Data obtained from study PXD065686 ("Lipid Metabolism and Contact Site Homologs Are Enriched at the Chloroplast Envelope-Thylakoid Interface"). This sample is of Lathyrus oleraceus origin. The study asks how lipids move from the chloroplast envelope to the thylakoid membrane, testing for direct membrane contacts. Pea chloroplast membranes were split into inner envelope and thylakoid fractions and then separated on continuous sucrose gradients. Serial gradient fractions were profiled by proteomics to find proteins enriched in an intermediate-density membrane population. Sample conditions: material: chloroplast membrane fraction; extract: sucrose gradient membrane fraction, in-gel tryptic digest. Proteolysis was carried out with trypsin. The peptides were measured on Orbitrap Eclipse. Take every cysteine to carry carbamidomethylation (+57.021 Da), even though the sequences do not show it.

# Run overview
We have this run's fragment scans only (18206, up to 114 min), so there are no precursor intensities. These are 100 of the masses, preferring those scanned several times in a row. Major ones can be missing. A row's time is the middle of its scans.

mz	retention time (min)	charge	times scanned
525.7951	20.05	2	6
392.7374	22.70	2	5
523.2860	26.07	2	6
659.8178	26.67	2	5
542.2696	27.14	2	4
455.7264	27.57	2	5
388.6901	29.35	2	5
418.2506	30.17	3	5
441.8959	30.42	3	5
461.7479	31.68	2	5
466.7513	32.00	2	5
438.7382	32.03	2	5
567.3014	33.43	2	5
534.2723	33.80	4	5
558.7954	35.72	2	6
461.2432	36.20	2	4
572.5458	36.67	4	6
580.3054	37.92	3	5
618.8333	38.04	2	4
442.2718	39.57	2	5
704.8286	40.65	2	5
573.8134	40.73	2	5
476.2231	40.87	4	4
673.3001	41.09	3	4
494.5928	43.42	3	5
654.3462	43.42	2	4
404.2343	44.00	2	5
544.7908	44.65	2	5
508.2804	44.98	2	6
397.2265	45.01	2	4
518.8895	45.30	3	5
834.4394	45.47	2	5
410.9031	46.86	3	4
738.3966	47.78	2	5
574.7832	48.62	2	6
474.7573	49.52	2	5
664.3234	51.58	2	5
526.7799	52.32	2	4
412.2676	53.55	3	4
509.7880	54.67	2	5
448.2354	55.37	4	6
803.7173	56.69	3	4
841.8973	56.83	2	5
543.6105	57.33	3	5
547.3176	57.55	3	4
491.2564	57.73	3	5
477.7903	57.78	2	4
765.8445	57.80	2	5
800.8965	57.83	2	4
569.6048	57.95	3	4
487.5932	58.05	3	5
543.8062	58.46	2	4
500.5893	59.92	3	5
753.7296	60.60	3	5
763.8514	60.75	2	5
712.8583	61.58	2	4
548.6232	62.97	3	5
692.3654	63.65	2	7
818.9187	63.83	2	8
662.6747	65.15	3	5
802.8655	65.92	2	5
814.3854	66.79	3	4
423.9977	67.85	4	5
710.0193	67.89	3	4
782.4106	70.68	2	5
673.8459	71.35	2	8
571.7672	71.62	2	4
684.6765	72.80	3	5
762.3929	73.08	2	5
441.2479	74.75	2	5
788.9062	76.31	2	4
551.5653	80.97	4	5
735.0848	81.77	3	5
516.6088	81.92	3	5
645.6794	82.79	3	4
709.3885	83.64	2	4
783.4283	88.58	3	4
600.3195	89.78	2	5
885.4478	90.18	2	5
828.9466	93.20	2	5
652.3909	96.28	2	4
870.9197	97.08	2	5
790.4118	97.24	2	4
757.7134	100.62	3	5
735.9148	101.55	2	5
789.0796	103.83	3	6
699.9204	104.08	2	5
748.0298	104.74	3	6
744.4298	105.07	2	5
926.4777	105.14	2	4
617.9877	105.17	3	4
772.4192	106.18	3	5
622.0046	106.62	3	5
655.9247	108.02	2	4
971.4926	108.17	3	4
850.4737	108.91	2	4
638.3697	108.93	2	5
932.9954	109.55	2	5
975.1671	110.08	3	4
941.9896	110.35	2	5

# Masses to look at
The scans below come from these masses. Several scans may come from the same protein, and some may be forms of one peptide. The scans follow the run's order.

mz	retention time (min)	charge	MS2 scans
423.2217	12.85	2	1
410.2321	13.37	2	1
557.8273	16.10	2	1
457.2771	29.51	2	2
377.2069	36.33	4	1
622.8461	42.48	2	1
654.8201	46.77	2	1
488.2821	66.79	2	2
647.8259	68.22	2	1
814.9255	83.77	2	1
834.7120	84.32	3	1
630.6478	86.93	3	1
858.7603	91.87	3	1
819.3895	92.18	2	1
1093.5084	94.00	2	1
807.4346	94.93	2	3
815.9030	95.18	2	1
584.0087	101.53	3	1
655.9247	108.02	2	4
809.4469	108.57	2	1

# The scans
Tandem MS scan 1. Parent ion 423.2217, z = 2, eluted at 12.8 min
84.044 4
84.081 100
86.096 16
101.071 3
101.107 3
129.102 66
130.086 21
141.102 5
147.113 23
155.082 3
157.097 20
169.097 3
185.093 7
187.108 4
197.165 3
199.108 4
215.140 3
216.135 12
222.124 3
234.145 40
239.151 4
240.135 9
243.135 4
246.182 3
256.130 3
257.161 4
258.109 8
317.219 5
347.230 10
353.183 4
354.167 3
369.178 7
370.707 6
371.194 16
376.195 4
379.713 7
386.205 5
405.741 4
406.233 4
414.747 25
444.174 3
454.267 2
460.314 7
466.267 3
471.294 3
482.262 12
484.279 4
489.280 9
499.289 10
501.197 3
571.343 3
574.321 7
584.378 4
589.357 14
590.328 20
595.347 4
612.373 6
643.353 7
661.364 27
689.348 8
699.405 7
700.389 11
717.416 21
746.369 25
Annotated peaks: K-NH3 immonium = 84.081 | K immonium = 101.107 | y1-H2O = 129.102 | y1-NH3 = 130.086 | y1 = 147.113 | a2 = 157.097 | b2 = 185.093 | y2-H2O = 216.135 | y2 = 234.145 | int PAA = 240.135 | int SPA = 256.130 | int PSPA = 353.183 | b4 = 369.178 | y8-NH3++ = 371.194 | y4 = 406.233 | y6 = 574.321
Candidates:
1) SPSPAATSK | 99%
Source protein: Uncharacterized protein (KIW84_040180, A0A9D5APP7)

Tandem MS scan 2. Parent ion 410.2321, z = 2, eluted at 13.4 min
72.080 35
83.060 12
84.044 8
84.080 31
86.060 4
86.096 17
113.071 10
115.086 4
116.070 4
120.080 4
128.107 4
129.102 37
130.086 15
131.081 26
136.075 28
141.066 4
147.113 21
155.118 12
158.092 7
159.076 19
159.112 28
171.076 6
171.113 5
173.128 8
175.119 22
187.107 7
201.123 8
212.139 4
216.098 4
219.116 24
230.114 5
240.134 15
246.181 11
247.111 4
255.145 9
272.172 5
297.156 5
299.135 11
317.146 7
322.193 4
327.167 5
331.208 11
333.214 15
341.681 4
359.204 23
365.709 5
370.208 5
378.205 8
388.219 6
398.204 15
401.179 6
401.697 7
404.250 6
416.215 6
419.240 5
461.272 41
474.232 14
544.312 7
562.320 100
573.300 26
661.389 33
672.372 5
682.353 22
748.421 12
Annotated peaks: V immonium = 72.080 | K-NH3 immonium = 84.080 | y1-H2O = 129.102 | y1-NH3 = 130.086 | a2 = 131.081 | b2-H2O = 141.066 | y1 = 147.113 | b2 = 159.076 | int SV-CO = 159.112 | int VT-CO = 173.128 | int SV = 187.107 | int VT = 201.123 | int GAS = 216.098 | int TGA = 230.114 | b3-H2O = 240.134 | y2 = 246.181 | int TGAS = 317.146 | y7-H2O++ = 322.193 | y3 = 333.214 | y8-H2O++ = 365.709 | a5 = 388.219 | b5-H2O = 398.204 | y4 = 404.250 | b5 = 416.215 | y5 = 461.272 | y6-H2O = 544.312 | y6 = 562.320 | y7 = 661.389 | y8 = 748.421
Candidates:
1) ASVTGASVK | 99%
Source protein: glucose-6-phosphate 1-epimerase (KIW84_024598, A0A9D4YKK9)

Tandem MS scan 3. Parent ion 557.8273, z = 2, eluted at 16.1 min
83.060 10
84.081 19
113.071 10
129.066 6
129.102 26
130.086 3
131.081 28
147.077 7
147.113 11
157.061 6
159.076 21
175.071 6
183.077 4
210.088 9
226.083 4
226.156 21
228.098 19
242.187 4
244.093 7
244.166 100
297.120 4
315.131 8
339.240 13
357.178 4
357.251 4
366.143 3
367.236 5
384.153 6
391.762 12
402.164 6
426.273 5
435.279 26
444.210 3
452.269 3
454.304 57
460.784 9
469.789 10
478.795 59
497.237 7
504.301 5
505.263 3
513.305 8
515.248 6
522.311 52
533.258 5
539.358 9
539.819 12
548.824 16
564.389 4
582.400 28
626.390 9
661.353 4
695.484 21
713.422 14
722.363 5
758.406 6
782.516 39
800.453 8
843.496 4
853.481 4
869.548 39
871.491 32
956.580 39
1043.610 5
Annotated peaks: K-NH3 immonium = 84.081 | y1-H2O = 129.102 | y1-NH3 = 130.086 | a2 = 131.081 | int SS-CO = 147.077 | y1 = 147.113 | int SS-H2O = 157.061 | b2 = 159.076 | int SS = 175.071 | y2-H2O = 226.156 | b3-H2O = 228.098 | int LK = 242.187 | y2 = 244.166 | b4-H2O = 315.131 | y3-H2O = 339.240 | y3 = 357.251 | y7++ = 391.762 | b5-H2O = 402.164 | y8-H2O++ = 426.273 | y8++ = 435.279 | y4 = 454.304 | y9-H2O++ = 469.789 | y9++ = 478.795 | a6 = 505.263 | y10-H2O++ = 513.305 | b6-H2O = 515.248 | y10++ = 522.311 | b6 = 533.258 | p-H2O++ = 548.824 | y5 = 582.400 | b7 = 661.353 | y6 = 695.484 | b8 = 758.406 | y7 = 782.516 | a9 = 843.496 | b9-H2O = 853.481 | y8 = 869.548 | b9 = 871.491 | y9 = 956.580 | y10 = 1043.610
Candidates:
1) ASSSSLKPLPK | 99%
Source protein: Uncharacterized protein (KIW84_031567, A0A9D5AVE4)

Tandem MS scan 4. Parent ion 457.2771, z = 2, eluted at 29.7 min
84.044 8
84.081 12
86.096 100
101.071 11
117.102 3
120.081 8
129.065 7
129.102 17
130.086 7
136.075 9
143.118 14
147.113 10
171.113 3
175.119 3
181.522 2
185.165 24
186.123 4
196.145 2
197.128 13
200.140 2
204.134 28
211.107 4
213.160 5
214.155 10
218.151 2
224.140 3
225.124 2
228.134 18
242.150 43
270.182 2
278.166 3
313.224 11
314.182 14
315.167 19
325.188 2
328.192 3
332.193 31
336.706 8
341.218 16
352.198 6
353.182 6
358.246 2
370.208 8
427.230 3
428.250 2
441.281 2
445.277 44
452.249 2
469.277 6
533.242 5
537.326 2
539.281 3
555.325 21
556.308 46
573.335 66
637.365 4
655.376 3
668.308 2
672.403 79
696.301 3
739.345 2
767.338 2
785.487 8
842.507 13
Annotated peaks: Q-NH3 immonium = 84.044 | K-NH3 immonium = 84.081 | L/I immonium = 86.096 | a2 = 101.071 | b2 = 129.065 | y1-H2O = 129.102 | y1-NH3 = 130.086 | int GL-CO = 143.118 | y1 = 147.113 | int GL = 171.113 | int LV-CO = 185.165 | y2-H2O = 186.123 | int VQ-CO = 200.140 | y2 = 204.134 | int LV = 213.160 | a3 = 214.155 | b3-H2O = 224.140 | int VQ = 228.134 | b3 = 242.150 | int GLV = 270.182 | a4 = 313.224 | y3-H2O = 314.182 | y3-NH3 = 315.167 | y6-NH3++ = 328.192 | y3 = 332.193 | y6++ = 336.706 | b4 = 341.218 | int QIQ = 370.208 | int QIQG = 427.230 | y4-NH3 = 428.250 | a5 = 441.281 | y4 = 445.277 | b5-NH3 = 452.249 | b5 = 469.277 | y5-NH3 = 556.308 | y5 = 573.335 | y6-NH3 = 655.376 | y6 = 672.403 | y7 = 785.487 | y8 = 842.507
Candidates:
1) AGLVQIQGK | 99%
Source protein: Rhodanese-like domain-containing protein 9 (KIW84_032379, A0A9D5AYL7)

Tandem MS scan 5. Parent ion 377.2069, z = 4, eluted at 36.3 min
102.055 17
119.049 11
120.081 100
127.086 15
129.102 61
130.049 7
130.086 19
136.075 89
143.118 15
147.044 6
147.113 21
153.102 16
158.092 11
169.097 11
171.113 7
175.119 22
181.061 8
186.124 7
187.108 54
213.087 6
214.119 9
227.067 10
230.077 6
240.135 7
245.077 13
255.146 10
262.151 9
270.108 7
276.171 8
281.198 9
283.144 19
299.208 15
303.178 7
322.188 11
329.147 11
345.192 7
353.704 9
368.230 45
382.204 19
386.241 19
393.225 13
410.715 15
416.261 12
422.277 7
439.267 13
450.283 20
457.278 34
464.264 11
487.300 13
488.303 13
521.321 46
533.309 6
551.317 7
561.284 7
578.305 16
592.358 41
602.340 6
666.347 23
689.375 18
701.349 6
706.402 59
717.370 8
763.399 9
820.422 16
Annotated peaks: E immonium = 102.055 | F immonium = 120.081 | y1-H2O = 129.102 | y1-NH3 = 130.086 | int GI-CO = 143.118 | y1 = 147.113 | b2-NH3 = 169.097 | int GI = 171.113 | b2 = 186.124 | int VN = 214.119 | int ED-H2O = 227.067 | int ED = 245.077 | b3-H2O = 281.198 | b3 = 299.208 | int DVN = 329.147 | y6-NH3++ = 345.192 | y6++ = 353.704 | b4-H2O = 368.230 | b4 = 386.241 | b5-H2O = 439.267 | y3 = 450.283 | b5 = 457.278 | y4 = 521.321 | y5 = 592.358 | y6-NH3 = 689.375 | b7 = 701.349 | y6 = 706.402
Candidates:
1) KGISAEDVNAAFRK | 99%
Source protein: Glyceraldehyde-3-phosphate dehydrogenase B, chloroplastic (GAPB, P12859)
Looks chimeric with: FYGPDEFKK (3+, m/z 377.52): y3 = 422.277 | y4 = 551.317 | y5 = 666.347 | y6 = 763.399 | y7 = 820.422

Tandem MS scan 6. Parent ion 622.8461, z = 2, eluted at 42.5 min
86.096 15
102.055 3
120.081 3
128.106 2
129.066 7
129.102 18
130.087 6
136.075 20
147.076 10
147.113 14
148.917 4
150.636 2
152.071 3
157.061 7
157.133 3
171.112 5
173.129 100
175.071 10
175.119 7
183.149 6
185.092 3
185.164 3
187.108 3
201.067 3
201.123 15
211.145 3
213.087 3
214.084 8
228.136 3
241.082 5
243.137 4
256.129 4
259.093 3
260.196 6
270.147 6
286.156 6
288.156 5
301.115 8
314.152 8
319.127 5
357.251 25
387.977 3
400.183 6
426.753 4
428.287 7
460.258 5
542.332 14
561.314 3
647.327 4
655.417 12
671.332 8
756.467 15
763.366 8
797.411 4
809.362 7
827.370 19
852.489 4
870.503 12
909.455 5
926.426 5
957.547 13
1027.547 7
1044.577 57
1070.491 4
Annotated peaks: L/I immonium = 86.096 | y1-H2O = 129.102 | y1-NH3 = 130.087 | int SS-CO = 147.076 | y1 = 147.113 | int SS-H2O = 157.061 | a2 = 173.129 | int SS = 175.071 | int PL-CO = 183.149 | b2 = 201.123 | int PL = 211.145 | int IN = 228.136 | y2 = 260.196 | b3-H2O = 270.147 | b3 = 288.156 | y3 = 357.251 | y8-H2O++ = 426.753 | y4 = 428.287 | y5 = 542.332 | y6 = 655.417 | y7 = 756.467 | y8-H2O = 852.489 | y8 = 870.503 | y9 = 957.547 | y10-NH3 = 1027.547 | y10 = 1044.577
Candidates:
1) SISSNTINAPLK | 99%
Source protein: Tyrosine--tRNA ligase (KIW84_054313, A0A9D4WV17)

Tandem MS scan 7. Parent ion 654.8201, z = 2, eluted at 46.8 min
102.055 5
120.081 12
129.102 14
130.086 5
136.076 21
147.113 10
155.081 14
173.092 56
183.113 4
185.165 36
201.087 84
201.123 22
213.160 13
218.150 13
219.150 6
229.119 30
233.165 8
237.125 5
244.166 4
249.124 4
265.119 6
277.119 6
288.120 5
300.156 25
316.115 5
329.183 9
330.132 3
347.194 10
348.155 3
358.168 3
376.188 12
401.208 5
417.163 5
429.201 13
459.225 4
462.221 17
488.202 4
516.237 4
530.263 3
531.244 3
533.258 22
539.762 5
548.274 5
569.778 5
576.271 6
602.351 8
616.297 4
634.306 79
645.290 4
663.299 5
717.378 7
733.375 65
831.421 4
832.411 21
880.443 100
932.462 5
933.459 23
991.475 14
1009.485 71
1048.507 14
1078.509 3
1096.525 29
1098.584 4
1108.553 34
Annotated peaks: E immonium = 102.055 | F immonium = 120.081 | y1-H2O = 129.102 | y1-NH3 = 130.086 | y1 = 147.113 | a2 = 173.092 | b2 = 201.087 | y2-NH3 = 201.123 | y2 = 218.150 | int EV = 229.119 | int EF-CO = 249.124 | int EF = 277.119 | int TAD = 288.120 | b3 = 300.156 | int ADE = 316.115 | y3-H2O = 329.183 | y3 = 347.194 | int VEF = 376.188 | int TADE = 417.163 | b4 = 429.201 | y4 = 462.221 | y5 = 533.258 | a5 = 548.274 | b5 = 576.271 | y6-H2O = 616.297 | y6 = 634.306 | y7 = 733.375 | y8 = 880.443 | y9-H2O = 991.475 | y9 = 1009.485 | y10 = 1108.553
Candidates:
1) AEVEFVTADEAK | 99%
Source protein: Rhodanese-like domain-containing protein 9 (KIW84_032379, A0A9D5AYL7)

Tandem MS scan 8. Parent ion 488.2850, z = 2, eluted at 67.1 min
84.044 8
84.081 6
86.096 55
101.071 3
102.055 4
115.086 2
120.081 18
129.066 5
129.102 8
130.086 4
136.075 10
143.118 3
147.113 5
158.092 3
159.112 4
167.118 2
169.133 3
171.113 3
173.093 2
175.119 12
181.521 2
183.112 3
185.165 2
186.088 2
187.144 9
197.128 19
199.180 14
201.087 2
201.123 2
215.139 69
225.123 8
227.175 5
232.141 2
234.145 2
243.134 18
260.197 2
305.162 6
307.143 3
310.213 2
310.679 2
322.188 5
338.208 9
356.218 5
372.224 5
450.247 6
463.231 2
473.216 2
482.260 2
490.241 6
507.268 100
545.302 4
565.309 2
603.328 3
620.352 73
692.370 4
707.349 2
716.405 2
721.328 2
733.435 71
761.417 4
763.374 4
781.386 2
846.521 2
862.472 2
Annotated peaks: E-H2O immonium = 84.044 | L/I immonium = 86.096 | Q immonium = 101.071 | a1 = 102.055 | F immonium = 120.081 | int LG-CO = 143.118 | y1-NH3 = 158.092 | int LG = 171.113 | y1 = 175.119 | int GQ = 186.088 | int IL-CO = 199.180 | a2 = 215.139 | b2-H2O = 225.123 | int IL = 227.175 | b2 = 243.134 | y2-NH3 = 305.162 | y5++ = 310.679 | y2 = 322.188 | b3-H2O = 338.208 | b3 = 356.218 | y3 = 450.247 | y4-NH3 = 490.241 | y4 = 507.268 | y5-NH3 = 603.328 | y5 = 620.352 | y6-NH3 = 716.405 | y6 = 733.435 | y7 = 846.521
Candidates:
1) EILLGQFR | 99%
Source protein: Protein COFACTOR ASSEMBLY OF COMPLEX C SUBUNIT B ccb2 (KIW84_013222, A0A9D5GXE5)

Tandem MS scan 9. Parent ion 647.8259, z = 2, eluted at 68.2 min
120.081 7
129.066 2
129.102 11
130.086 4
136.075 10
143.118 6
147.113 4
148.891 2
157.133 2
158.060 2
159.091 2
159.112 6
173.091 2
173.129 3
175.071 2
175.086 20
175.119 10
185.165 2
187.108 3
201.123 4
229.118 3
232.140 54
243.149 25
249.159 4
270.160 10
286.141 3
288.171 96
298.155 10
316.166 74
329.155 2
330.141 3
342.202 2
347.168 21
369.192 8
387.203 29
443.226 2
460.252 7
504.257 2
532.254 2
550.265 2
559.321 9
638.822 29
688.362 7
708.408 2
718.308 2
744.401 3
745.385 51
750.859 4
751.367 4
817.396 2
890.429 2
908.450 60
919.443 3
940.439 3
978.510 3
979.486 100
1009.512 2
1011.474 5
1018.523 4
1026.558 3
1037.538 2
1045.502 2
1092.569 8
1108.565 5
Annotated peaks: -
Candidates: not identified

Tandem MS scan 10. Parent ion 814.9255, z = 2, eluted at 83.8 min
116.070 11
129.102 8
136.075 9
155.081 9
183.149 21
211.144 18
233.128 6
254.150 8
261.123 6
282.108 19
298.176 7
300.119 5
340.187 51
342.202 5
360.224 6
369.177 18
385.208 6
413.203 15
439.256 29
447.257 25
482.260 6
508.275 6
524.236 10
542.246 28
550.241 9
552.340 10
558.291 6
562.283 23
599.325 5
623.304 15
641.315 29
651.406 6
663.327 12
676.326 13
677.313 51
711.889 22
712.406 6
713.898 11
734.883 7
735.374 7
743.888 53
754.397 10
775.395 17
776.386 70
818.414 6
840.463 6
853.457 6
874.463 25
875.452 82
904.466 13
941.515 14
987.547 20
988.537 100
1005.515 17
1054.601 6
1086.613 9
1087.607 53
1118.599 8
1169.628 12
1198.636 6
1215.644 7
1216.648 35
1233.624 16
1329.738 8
Annotated peaks: y1-H2O = 129.102 | int PL-CO = 183.149 | int PL = 211.144 | b3-H2O = 282.108 | int SPL = 298.176 | b3 = 300.119 | int PLE = 340.187 | int LEV = 342.202 | y4 = 360.224 | a4 = 385.208 | b4 = 413.203 | int PLEV = 439.256 | y5 = 447.257 | b5-H2O = 524.236 | b5 = 542.246 | int PLEVI = 552.340 | y6 = 562.283 | b6-H2O = 623.304 | b6 = 641.315 | int PLEVIV = 651.406 | y7 = 677.313 | y14++ = 713.898 | b7 = 754.397 | y8 = 776.386 | b8 = 853.457 | y9 = 875.452 | y10 = 988.537 | y11 = 1087.607 | y12-H2O = 1198.636 | y12 = 1216.648 | y13 = 1329.738
Candidates:
1) DSPLEVIVVN[Deamidated]DSGGVK | 98%
Source protein: Glyceraldehyde-3-phosphate dehydrogenase B, chloroplastic (GAPB, P12859)

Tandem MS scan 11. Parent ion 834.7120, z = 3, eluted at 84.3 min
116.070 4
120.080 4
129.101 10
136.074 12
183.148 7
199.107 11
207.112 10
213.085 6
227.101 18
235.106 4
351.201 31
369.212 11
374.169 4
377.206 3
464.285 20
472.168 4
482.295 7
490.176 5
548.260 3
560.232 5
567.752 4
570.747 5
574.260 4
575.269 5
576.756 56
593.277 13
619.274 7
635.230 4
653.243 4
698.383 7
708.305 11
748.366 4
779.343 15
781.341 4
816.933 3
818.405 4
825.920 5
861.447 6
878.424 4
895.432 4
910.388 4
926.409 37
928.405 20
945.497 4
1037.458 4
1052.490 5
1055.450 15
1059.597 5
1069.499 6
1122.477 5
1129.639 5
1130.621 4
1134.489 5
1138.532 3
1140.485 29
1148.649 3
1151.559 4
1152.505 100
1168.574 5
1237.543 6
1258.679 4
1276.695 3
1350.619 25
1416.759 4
Annotated peaks: F immonium = 120.080 | y1-H2O = 129.101 | Y immonium = 136.074 | int PE-CO = 199.107 | int PD = 213.085 | int PE = 227.101 | int PEF = 374.169 | y3 = 377.206 | b5-H2O = 472.168 | b5 = 490.176 | int PEFAD = 560.232 | y10-H2O++ = 567.752 | b10++ = 570.747 | y5-H2O = 575.269 | y10++ = 576.756 | y5 = 593.277 | b11++ = 619.274 | b6-H2O = 635.230 | b6 = 653.243 | y6 = 708.305 | y7 = 779.343 | b7 = 781.341 | b8-H2O = 910.388 | y8 = 926.409 | b8 = 928.405 | y9 = 1055.450 | b10-H2O = 1122.477 | y10-H2O = 1134.489 | b10 = 1140.485 | y10 = 1152.505 | b11 = 1237.543 | b12 = 1350.619
Candidates:
1) ASDSEYKFPDPIPEFADSETEK | 99%
Source protein: Protein PLASTID REDOX INSENSITIVE 2, chloroplastic (KIW84_043780, A0A9D4XG83)

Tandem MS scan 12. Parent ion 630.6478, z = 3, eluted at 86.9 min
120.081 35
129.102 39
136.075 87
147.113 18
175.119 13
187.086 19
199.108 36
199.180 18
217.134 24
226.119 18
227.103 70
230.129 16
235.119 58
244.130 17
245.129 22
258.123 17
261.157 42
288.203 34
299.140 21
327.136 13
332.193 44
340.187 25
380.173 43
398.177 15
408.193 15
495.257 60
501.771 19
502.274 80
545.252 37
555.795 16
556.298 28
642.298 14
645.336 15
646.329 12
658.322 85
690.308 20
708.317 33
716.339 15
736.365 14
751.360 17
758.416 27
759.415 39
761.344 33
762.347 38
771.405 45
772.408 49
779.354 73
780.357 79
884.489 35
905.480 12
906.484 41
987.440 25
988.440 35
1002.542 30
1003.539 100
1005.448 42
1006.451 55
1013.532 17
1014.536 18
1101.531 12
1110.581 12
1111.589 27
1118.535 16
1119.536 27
Annotated peaks: -
Candidates: unidentified
Some peaks fit a peptide that may have been co-isolated: HPYFYAPELLYYANK (3+, m/z 630.31): y1 = 147.113 | b2 = 235.119 | y2 = 261.157 | y3 = 332.193 | y4 = 495.257 | b4 = 545.252 | y5 = 658.322 | b5 = 708.317 | y6 = 771.405 | b6 = 779.354 | y7 = 884.489 | b8 = 1005.448 | y8 = 1013.532 | y9 = 1110.581 | b9 = 1118.535

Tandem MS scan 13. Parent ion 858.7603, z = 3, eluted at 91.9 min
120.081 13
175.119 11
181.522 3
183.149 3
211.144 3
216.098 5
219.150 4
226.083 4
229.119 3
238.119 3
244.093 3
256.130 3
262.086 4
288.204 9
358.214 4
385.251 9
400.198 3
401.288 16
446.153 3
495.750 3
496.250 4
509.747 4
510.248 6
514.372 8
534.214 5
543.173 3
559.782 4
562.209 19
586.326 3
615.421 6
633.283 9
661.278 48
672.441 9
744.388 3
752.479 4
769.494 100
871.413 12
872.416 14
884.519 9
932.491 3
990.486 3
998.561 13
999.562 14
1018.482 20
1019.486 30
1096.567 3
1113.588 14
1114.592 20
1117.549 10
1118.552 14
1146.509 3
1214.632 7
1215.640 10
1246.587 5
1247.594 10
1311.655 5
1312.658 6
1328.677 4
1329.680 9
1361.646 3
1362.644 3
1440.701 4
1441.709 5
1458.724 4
Annotated peaks: F immonium = 120.081 | y1 = 175.119 | int PL-CO = 183.149 | int PL = 211.144 | int NT = 216.098 | int EN-H2O = 226.083 | int VE = 229.119 | int PGT-H2O = 238.119 | int EN = 244.093 | int PGT = 256.130 | b2 = 262.086 | y2 = 288.204 | int PLF = 358.214 | y7++ = 385.251 | int YHV = 400.198 | y3 = 401.288 | int TDND = 446.153 | b8++ = 509.747 | y4 = 514.372 | a4 = 534.214 | b4 = 562.209 | int PLFVE = 586.326 | y5 = 615.421 | a5 = 633.283 | b5 = 661.278 | y6 = 672.441 | y7 = 769.494 | b7 = 871.413 | y8 = 884.519 | a8 = 990.486 | y9 = 998.561 | y9 iso1 = 999.562 | b8 = 1018.482 | y10-NH3 = 1096.567 | y10 = 1113.588 | b9 = 1117.549 | b9 iso1 = 1118.552 | y11 = 1214.632 | b10 = 1246.587 | y12-NH3 = 1311.655 | y12-NH3 iso1 = 1312.658 | y12 = 1328.677 | y13-NH3 = 1440.701 | y13-NH3 iso1 = 1441.709
Candidates:
1) TCYHVPLFVENTDNDPGTILLR | 99%
Source protein: Rhodanese-like domain-containing protein 9 (KIW84_032379, A0A9D5AYL7)

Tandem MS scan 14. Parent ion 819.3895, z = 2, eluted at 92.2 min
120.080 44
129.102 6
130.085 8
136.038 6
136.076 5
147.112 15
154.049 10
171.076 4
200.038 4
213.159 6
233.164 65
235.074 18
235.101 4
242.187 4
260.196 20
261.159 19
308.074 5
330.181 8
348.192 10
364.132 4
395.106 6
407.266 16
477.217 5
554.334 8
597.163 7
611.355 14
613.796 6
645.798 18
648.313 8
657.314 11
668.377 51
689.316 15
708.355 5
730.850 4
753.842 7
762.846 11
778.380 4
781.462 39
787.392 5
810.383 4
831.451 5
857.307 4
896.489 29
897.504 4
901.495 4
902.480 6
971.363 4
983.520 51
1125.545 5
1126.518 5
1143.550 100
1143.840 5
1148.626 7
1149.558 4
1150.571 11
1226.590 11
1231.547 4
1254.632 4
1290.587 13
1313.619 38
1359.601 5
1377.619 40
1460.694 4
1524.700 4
Annotated peaks: F immonium = 120.080 | y1-H2O = 129.102 | y1-NH3 = 130.085 | y1 = 147.112 | a2 = 233.164 | int SM[Oxidation] = 235.074 | y2-H2O = 242.187 | y2 = 260.196 | b2 = 261.159 | int M[Oxidation]C = 308.074 | b3-H2O = 330.181 | b3 = 348.192 | int SM[Oxidation]C = 395.106 | y3 = 407.266 | b4-H2O = 477.217 | y4 = 554.334 | y5 = 611.355 | y11-CH4SO++ = 613.796 | y11++ = 645.798 | y12-CH4SO++ = 657.314 | y6 = 668.377 | y12++ = 689.316 | y13-CH4SO++ = 730.850 | y13-H2O++ = 753.842 | y13++ = 762.846 | y7 = 781.462 | p-CH4SO++ = 787.392 | p-H2O++ = 810.383 | y8 = 896.489 | y9 = 983.520 | y10-H2O = 1125.545 | y10-NH3 = 1126.518 | y10 = 1143.550 | y11-CH4SO = 1226.590 | y11 = 1290.587 | y12-CH4SO = 1313.619 | y12-H2O = 1359.601 | y12 = 1377.619 | y13-CH4SO = 1460.694 | y13 = 1524.700
Candidates:
1) IFSM[Oxidation]CSDLGGFFLK | 99%
Source protein: Protein kinase domain-containing protein (KIW84_041996, A0A9D4XA35)

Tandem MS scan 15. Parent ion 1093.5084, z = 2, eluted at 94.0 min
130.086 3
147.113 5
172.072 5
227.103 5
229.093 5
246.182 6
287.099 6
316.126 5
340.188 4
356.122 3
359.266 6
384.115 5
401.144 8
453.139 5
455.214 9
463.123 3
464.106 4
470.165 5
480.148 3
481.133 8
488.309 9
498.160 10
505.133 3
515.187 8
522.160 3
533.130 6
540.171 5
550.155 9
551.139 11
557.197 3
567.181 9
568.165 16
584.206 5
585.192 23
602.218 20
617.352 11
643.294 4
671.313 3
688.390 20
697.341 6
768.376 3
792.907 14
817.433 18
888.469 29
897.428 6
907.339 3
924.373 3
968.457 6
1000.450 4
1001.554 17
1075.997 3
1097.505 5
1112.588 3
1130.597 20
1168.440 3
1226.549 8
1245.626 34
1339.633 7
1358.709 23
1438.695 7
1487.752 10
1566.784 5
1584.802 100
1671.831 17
Annotated peaks: y1-NH3 = 130.086 | y1 = 147.113 | b2 = 172.072 | int PE = 227.103 | int NN = 229.093 | y2 = 246.182 | b3 = 287.099 | int NNS = 316.126 | int PEL = 340.188 | y3 = 359.266 | b4-NH3 = 384.115 | b4 = 401.144 | int PELD = 455.214 | y4 = 488.309 | b5-NH3 = 498.160 | b5 = 515.187 | b6-H2O = 584.206 | b6-NH3 = 585.192 | b6 = 602.218 | y5 = 617.352 | y6 = 688.390 | int PELDEL = 697.341 | y14++ = 792.907 | y7 = 817.433 | y8 = 888.469 | b9-NH3 = 924.373 | y9 = 1001.554 | y10-H2O = 1112.588 | y10 = 1130.597 | b11-NH3 = 1168.440 | y11 = 1245.626 | y12 = 1358.709 | y13 = 1487.752 | y14-H2O = 1566.784 | y14 = 1584.802 | y15 = 1671.831
Candidates:
1) NGDNNSPELDELAEAEELVK | 99%
Source protein: GDT1 family protein (KIW84_061298, A0A9D4W3E5)

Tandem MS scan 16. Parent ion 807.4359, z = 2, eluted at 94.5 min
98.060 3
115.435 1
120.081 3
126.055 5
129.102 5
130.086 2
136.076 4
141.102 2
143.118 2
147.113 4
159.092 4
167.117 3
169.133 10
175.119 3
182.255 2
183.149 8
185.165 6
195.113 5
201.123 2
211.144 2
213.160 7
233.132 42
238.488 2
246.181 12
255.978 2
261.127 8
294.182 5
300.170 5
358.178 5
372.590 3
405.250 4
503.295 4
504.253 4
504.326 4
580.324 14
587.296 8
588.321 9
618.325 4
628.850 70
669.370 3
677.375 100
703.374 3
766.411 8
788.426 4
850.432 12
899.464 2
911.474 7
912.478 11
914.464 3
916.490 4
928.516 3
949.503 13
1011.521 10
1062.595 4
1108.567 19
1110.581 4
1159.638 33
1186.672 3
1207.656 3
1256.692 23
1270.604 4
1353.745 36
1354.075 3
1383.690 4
Annotated peaks: F immonium = 120.081 | y1-H2O = 129.102 | y1-NH3 = 130.086 | y1 = 147.113 | int PP-CO = 167.117 | int LP-CO = 183.149 | int IV-CO = 185.165 | int PP = 195.113 | int LP = 211.144 | int IV = 213.160 | a2 = 233.132 | y2 = 246.181 | b2 = 261.127 | b3-CH4SO = 294.182 | b3 = 358.178 | int LPPP = 405.250 | y10++ = 580.324 | y11++ = 628.850 | y12++ = 677.375 | y6 = 703.374 | y7 = 850.432 | y8 = 949.503 | y9 = 1062.595 | y10 = 1159.638 | y11 = 1256.692 | y12 = 1353.745
Candidates:
1) M[Oxidation]LPPPIVFDLNDVK | 99%
Source protein: Protein kinase domain-containing protein (KIW84_041996, A0A9D4XA35)

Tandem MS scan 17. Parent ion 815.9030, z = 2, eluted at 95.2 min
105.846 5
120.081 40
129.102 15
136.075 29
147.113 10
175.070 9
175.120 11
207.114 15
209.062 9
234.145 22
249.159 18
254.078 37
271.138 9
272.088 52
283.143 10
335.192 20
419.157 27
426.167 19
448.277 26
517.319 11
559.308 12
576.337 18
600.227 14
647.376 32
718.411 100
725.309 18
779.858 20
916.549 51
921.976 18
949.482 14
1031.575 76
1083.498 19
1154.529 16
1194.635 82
Annotated peaks: F immonium = 120.081 | y1-H2O = 129.102 | Y immonium = 136.075 | y1 = 147.113 | a2 = 175.070 | y2 = 234.145 | b3-H2O = 272.088 | y3 = 335.192 | b4-H2O = 419.157 | int FYD = 426.167 | y4 = 448.277 | y5-NH3 = 559.308 | y5 = 576.337 | b5 = 600.227 | y6 = 647.376 | y7 = 718.411 | y9 = 916.549 | y10 = 1031.575 | y11 = 1194.635
Candidates:
1) DSSFYDVVAAQLTSK | 99%
Source protein: Glyceraldehyde-3-phosphate dehydrogenase B, chloroplastic (GAPB, P12859)

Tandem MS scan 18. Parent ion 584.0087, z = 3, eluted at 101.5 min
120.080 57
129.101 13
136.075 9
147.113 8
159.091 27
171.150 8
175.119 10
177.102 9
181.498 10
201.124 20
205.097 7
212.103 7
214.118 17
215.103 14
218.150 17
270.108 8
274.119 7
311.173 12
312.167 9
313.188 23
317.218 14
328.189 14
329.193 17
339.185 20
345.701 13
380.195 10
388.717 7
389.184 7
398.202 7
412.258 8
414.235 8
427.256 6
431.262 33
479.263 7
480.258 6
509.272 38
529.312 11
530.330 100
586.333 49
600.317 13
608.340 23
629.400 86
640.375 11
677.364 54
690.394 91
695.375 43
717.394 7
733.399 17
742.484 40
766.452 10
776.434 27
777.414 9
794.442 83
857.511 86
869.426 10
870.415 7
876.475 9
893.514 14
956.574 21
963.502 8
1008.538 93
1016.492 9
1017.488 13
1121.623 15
Annotated peaks: y1-H2O = 129.101 | y1 = 147.113 | y2-NH3 = 201.124 | int PN = 212.103 | int NV = 214.118 | int VD = 215.103 | y2 = 218.150 | int PNV = 311.173 | int VVN = 313.188 | y3 = 317.218 | int VDL = 328.189 | int PNVS = 398.202 | int VVNV = 412.258 | y4-NH3 = 414.235 | int VVDL = 427.256 | y4 = 431.262 | b5 = 509.272 | y5 = 530.330 | b6 = 608.340 | y6 = 629.400 | b7-H2O = 677.364 | b7 = 695.375 | y7 = 742.484 | a8 = 766.452 | b8-H2O = 776.434 | b8-NH3 = 777.414 | b8 = 794.442 | y8 = 857.511 | b9-NH3 = 876.475 | b9 = 893.514 | y9 = 956.574 | b10 = 1008.538 | b11 = 1121.623
Candidates:
1) VPTPNVSVVDLVVNVAK | 95%
Source protein: Glyceraldehyde-3-phosphate dehydrogenase B, chloroplastic (GAPB, P12859)
Looks chimeric with: KEWGVPGDFFGSLPGR (3+, m/z 583.63): y1 = 175.119 | y3 = 329.193 | y5 = 529.312 | y6 = 586.333 | b5 = 600.317 | y7 = 733.399 | b9 = 1016.492

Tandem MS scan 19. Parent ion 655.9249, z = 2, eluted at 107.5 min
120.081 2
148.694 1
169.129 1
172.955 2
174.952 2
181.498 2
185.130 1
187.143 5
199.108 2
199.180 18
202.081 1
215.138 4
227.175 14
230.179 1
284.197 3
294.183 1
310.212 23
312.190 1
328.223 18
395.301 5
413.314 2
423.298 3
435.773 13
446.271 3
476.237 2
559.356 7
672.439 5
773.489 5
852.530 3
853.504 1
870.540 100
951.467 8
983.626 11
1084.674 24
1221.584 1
Annotated peaks: int LT-CO = 187.143 | int PT = 199.108 | a2 = 199.180 | int LT = 215.138 | b2 = 227.175 | int TLP-H2O = 294.183 | b3-H2O = 310.212 | int TLP = 312.190 | b3 = 328.223 | b4-H2O = 423.298 | y8++ = 435.773 | y4 = 446.271 | y5 = 559.356 | y6 = 672.439 | y7 = 773.489 | y8-H2O = 852.530 | y8 = 870.540 | y9 = 983.626 | y10 = 1084.674
Candidates:
1) LLTLPTILTLGR | 99%
Source protein: Phosphoenolpyruvate carboxylase 4 (KIW84_013924, A0A9D5BLR0)

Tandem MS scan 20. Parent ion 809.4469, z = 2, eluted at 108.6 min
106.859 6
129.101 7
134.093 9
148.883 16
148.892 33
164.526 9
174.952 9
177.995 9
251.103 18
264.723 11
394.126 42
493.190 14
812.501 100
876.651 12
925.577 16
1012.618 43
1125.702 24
Annotated peaks: a2 = 251.103 | b3 = 394.126 | b4 = 493.190 | y8 = 812.501 | y9 = 925.577 | y10 = 1012.618 | y11 = 1125.702
Candidates:
1) DYDVLSIPLTAAALR | 90%
Source protein: HNH nuclease domain-containing protein (KIW84_032997, A0A9D4XWF7)

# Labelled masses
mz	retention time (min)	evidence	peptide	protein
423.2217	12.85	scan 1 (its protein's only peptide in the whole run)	SPSPAATSK	Uncharacterized protein (A0A9D5APP7) (rests on one peptide)
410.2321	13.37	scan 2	ASVTGASVK	glucose-6-phosphate 1-epimerase (A0A9D4YKK9)
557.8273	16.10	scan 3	ASSSSLKPLPK	Uncharacterized protein (A0A9D5AVE4)
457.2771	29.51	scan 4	AGLVQIQGK	Rhodanese-like domain-containing protein 9 (A0A9D5AYL7)
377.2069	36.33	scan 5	KGISAEDVNAAFRK	GAPB
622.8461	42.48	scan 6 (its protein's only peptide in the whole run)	SISSNTINAPLK	Tyrosine--tRNA ligase (A0A9D4WV17) (rests on one peptide)
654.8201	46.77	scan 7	AEVEFVTADEAK	Rhodanese-like domain-containing protein 9 (A0A9D5AYL7)
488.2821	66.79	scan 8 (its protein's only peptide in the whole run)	EILLGQFR	Protein COFACTOR ASSEMBLY OF COMPLEX C SUBUNIT B ccb2 (A0A9D5GXE5) (rests on one peptide)
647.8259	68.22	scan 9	unlabelled	-
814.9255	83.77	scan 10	DSPLEVIVVN[Deamidated]DSGGVK	GAPB
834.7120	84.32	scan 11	ASDSEYKFPDPIPEFADSETEK	Protein PLASTID REDOX INSENSITIVE 2, chloroplastic (A0A9D4XG83)
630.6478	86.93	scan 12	unlabelled	-
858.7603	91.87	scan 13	TCYHVPLFVENTDNDPGTILLR	Rhodanese-like domain-containing protein 9 (A0A9D5AYL7)
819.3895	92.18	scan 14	IFSM[Oxidation]CSDLGGFFLK	Protein kinase domain-containing protein (A0A9D4XA35)
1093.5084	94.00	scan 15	NGDNNSPELDELAEAEELVK	GDT1 family protein (A0A9D4W3E5)
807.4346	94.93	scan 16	M[Oxidation]LPPPIVFDLNDVK	Protein kinase domain-containing protein (A0A9D4XA35)
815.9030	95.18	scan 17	DSSFYDVVAAQLTSK	GAPB
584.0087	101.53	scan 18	VPTPNVSVVDLVVNVAK	GAPB
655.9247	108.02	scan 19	LLTLPTILTLGR	Phosphoenolpyruvate carboxylase 4 (A0A9D5BLR0)
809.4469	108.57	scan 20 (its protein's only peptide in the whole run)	DYDVLSIPLTAAALR	HNH nuclease domain-containing protein (A0A9D4XWF7) (rests on one peptide)

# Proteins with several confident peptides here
- Scans 4, 7 and 13: 3 peptides of Rhodanese-like domain-containing protein 9 (KIW84_032379, A0A9D5AYL7). These scans cover residues 45-56, 82-103 and 193-201 of its 234 residues.
- Scans 5, 10, 17 and 18: 4 peptides of Glyceraldehyde-3-phosphate dehydrogenase B, chloroplastic (GAPB, P12859). These scans cover residues 57-71, 109-124 and 321-351 of its 451 residues.
- Scans 14 and 16: 2 peptides of Protein kinase domain-containing protein (KIW84_041996, A0A9D4XA35). These scans cover residues 1-14 and 72-85 of its 484 residues.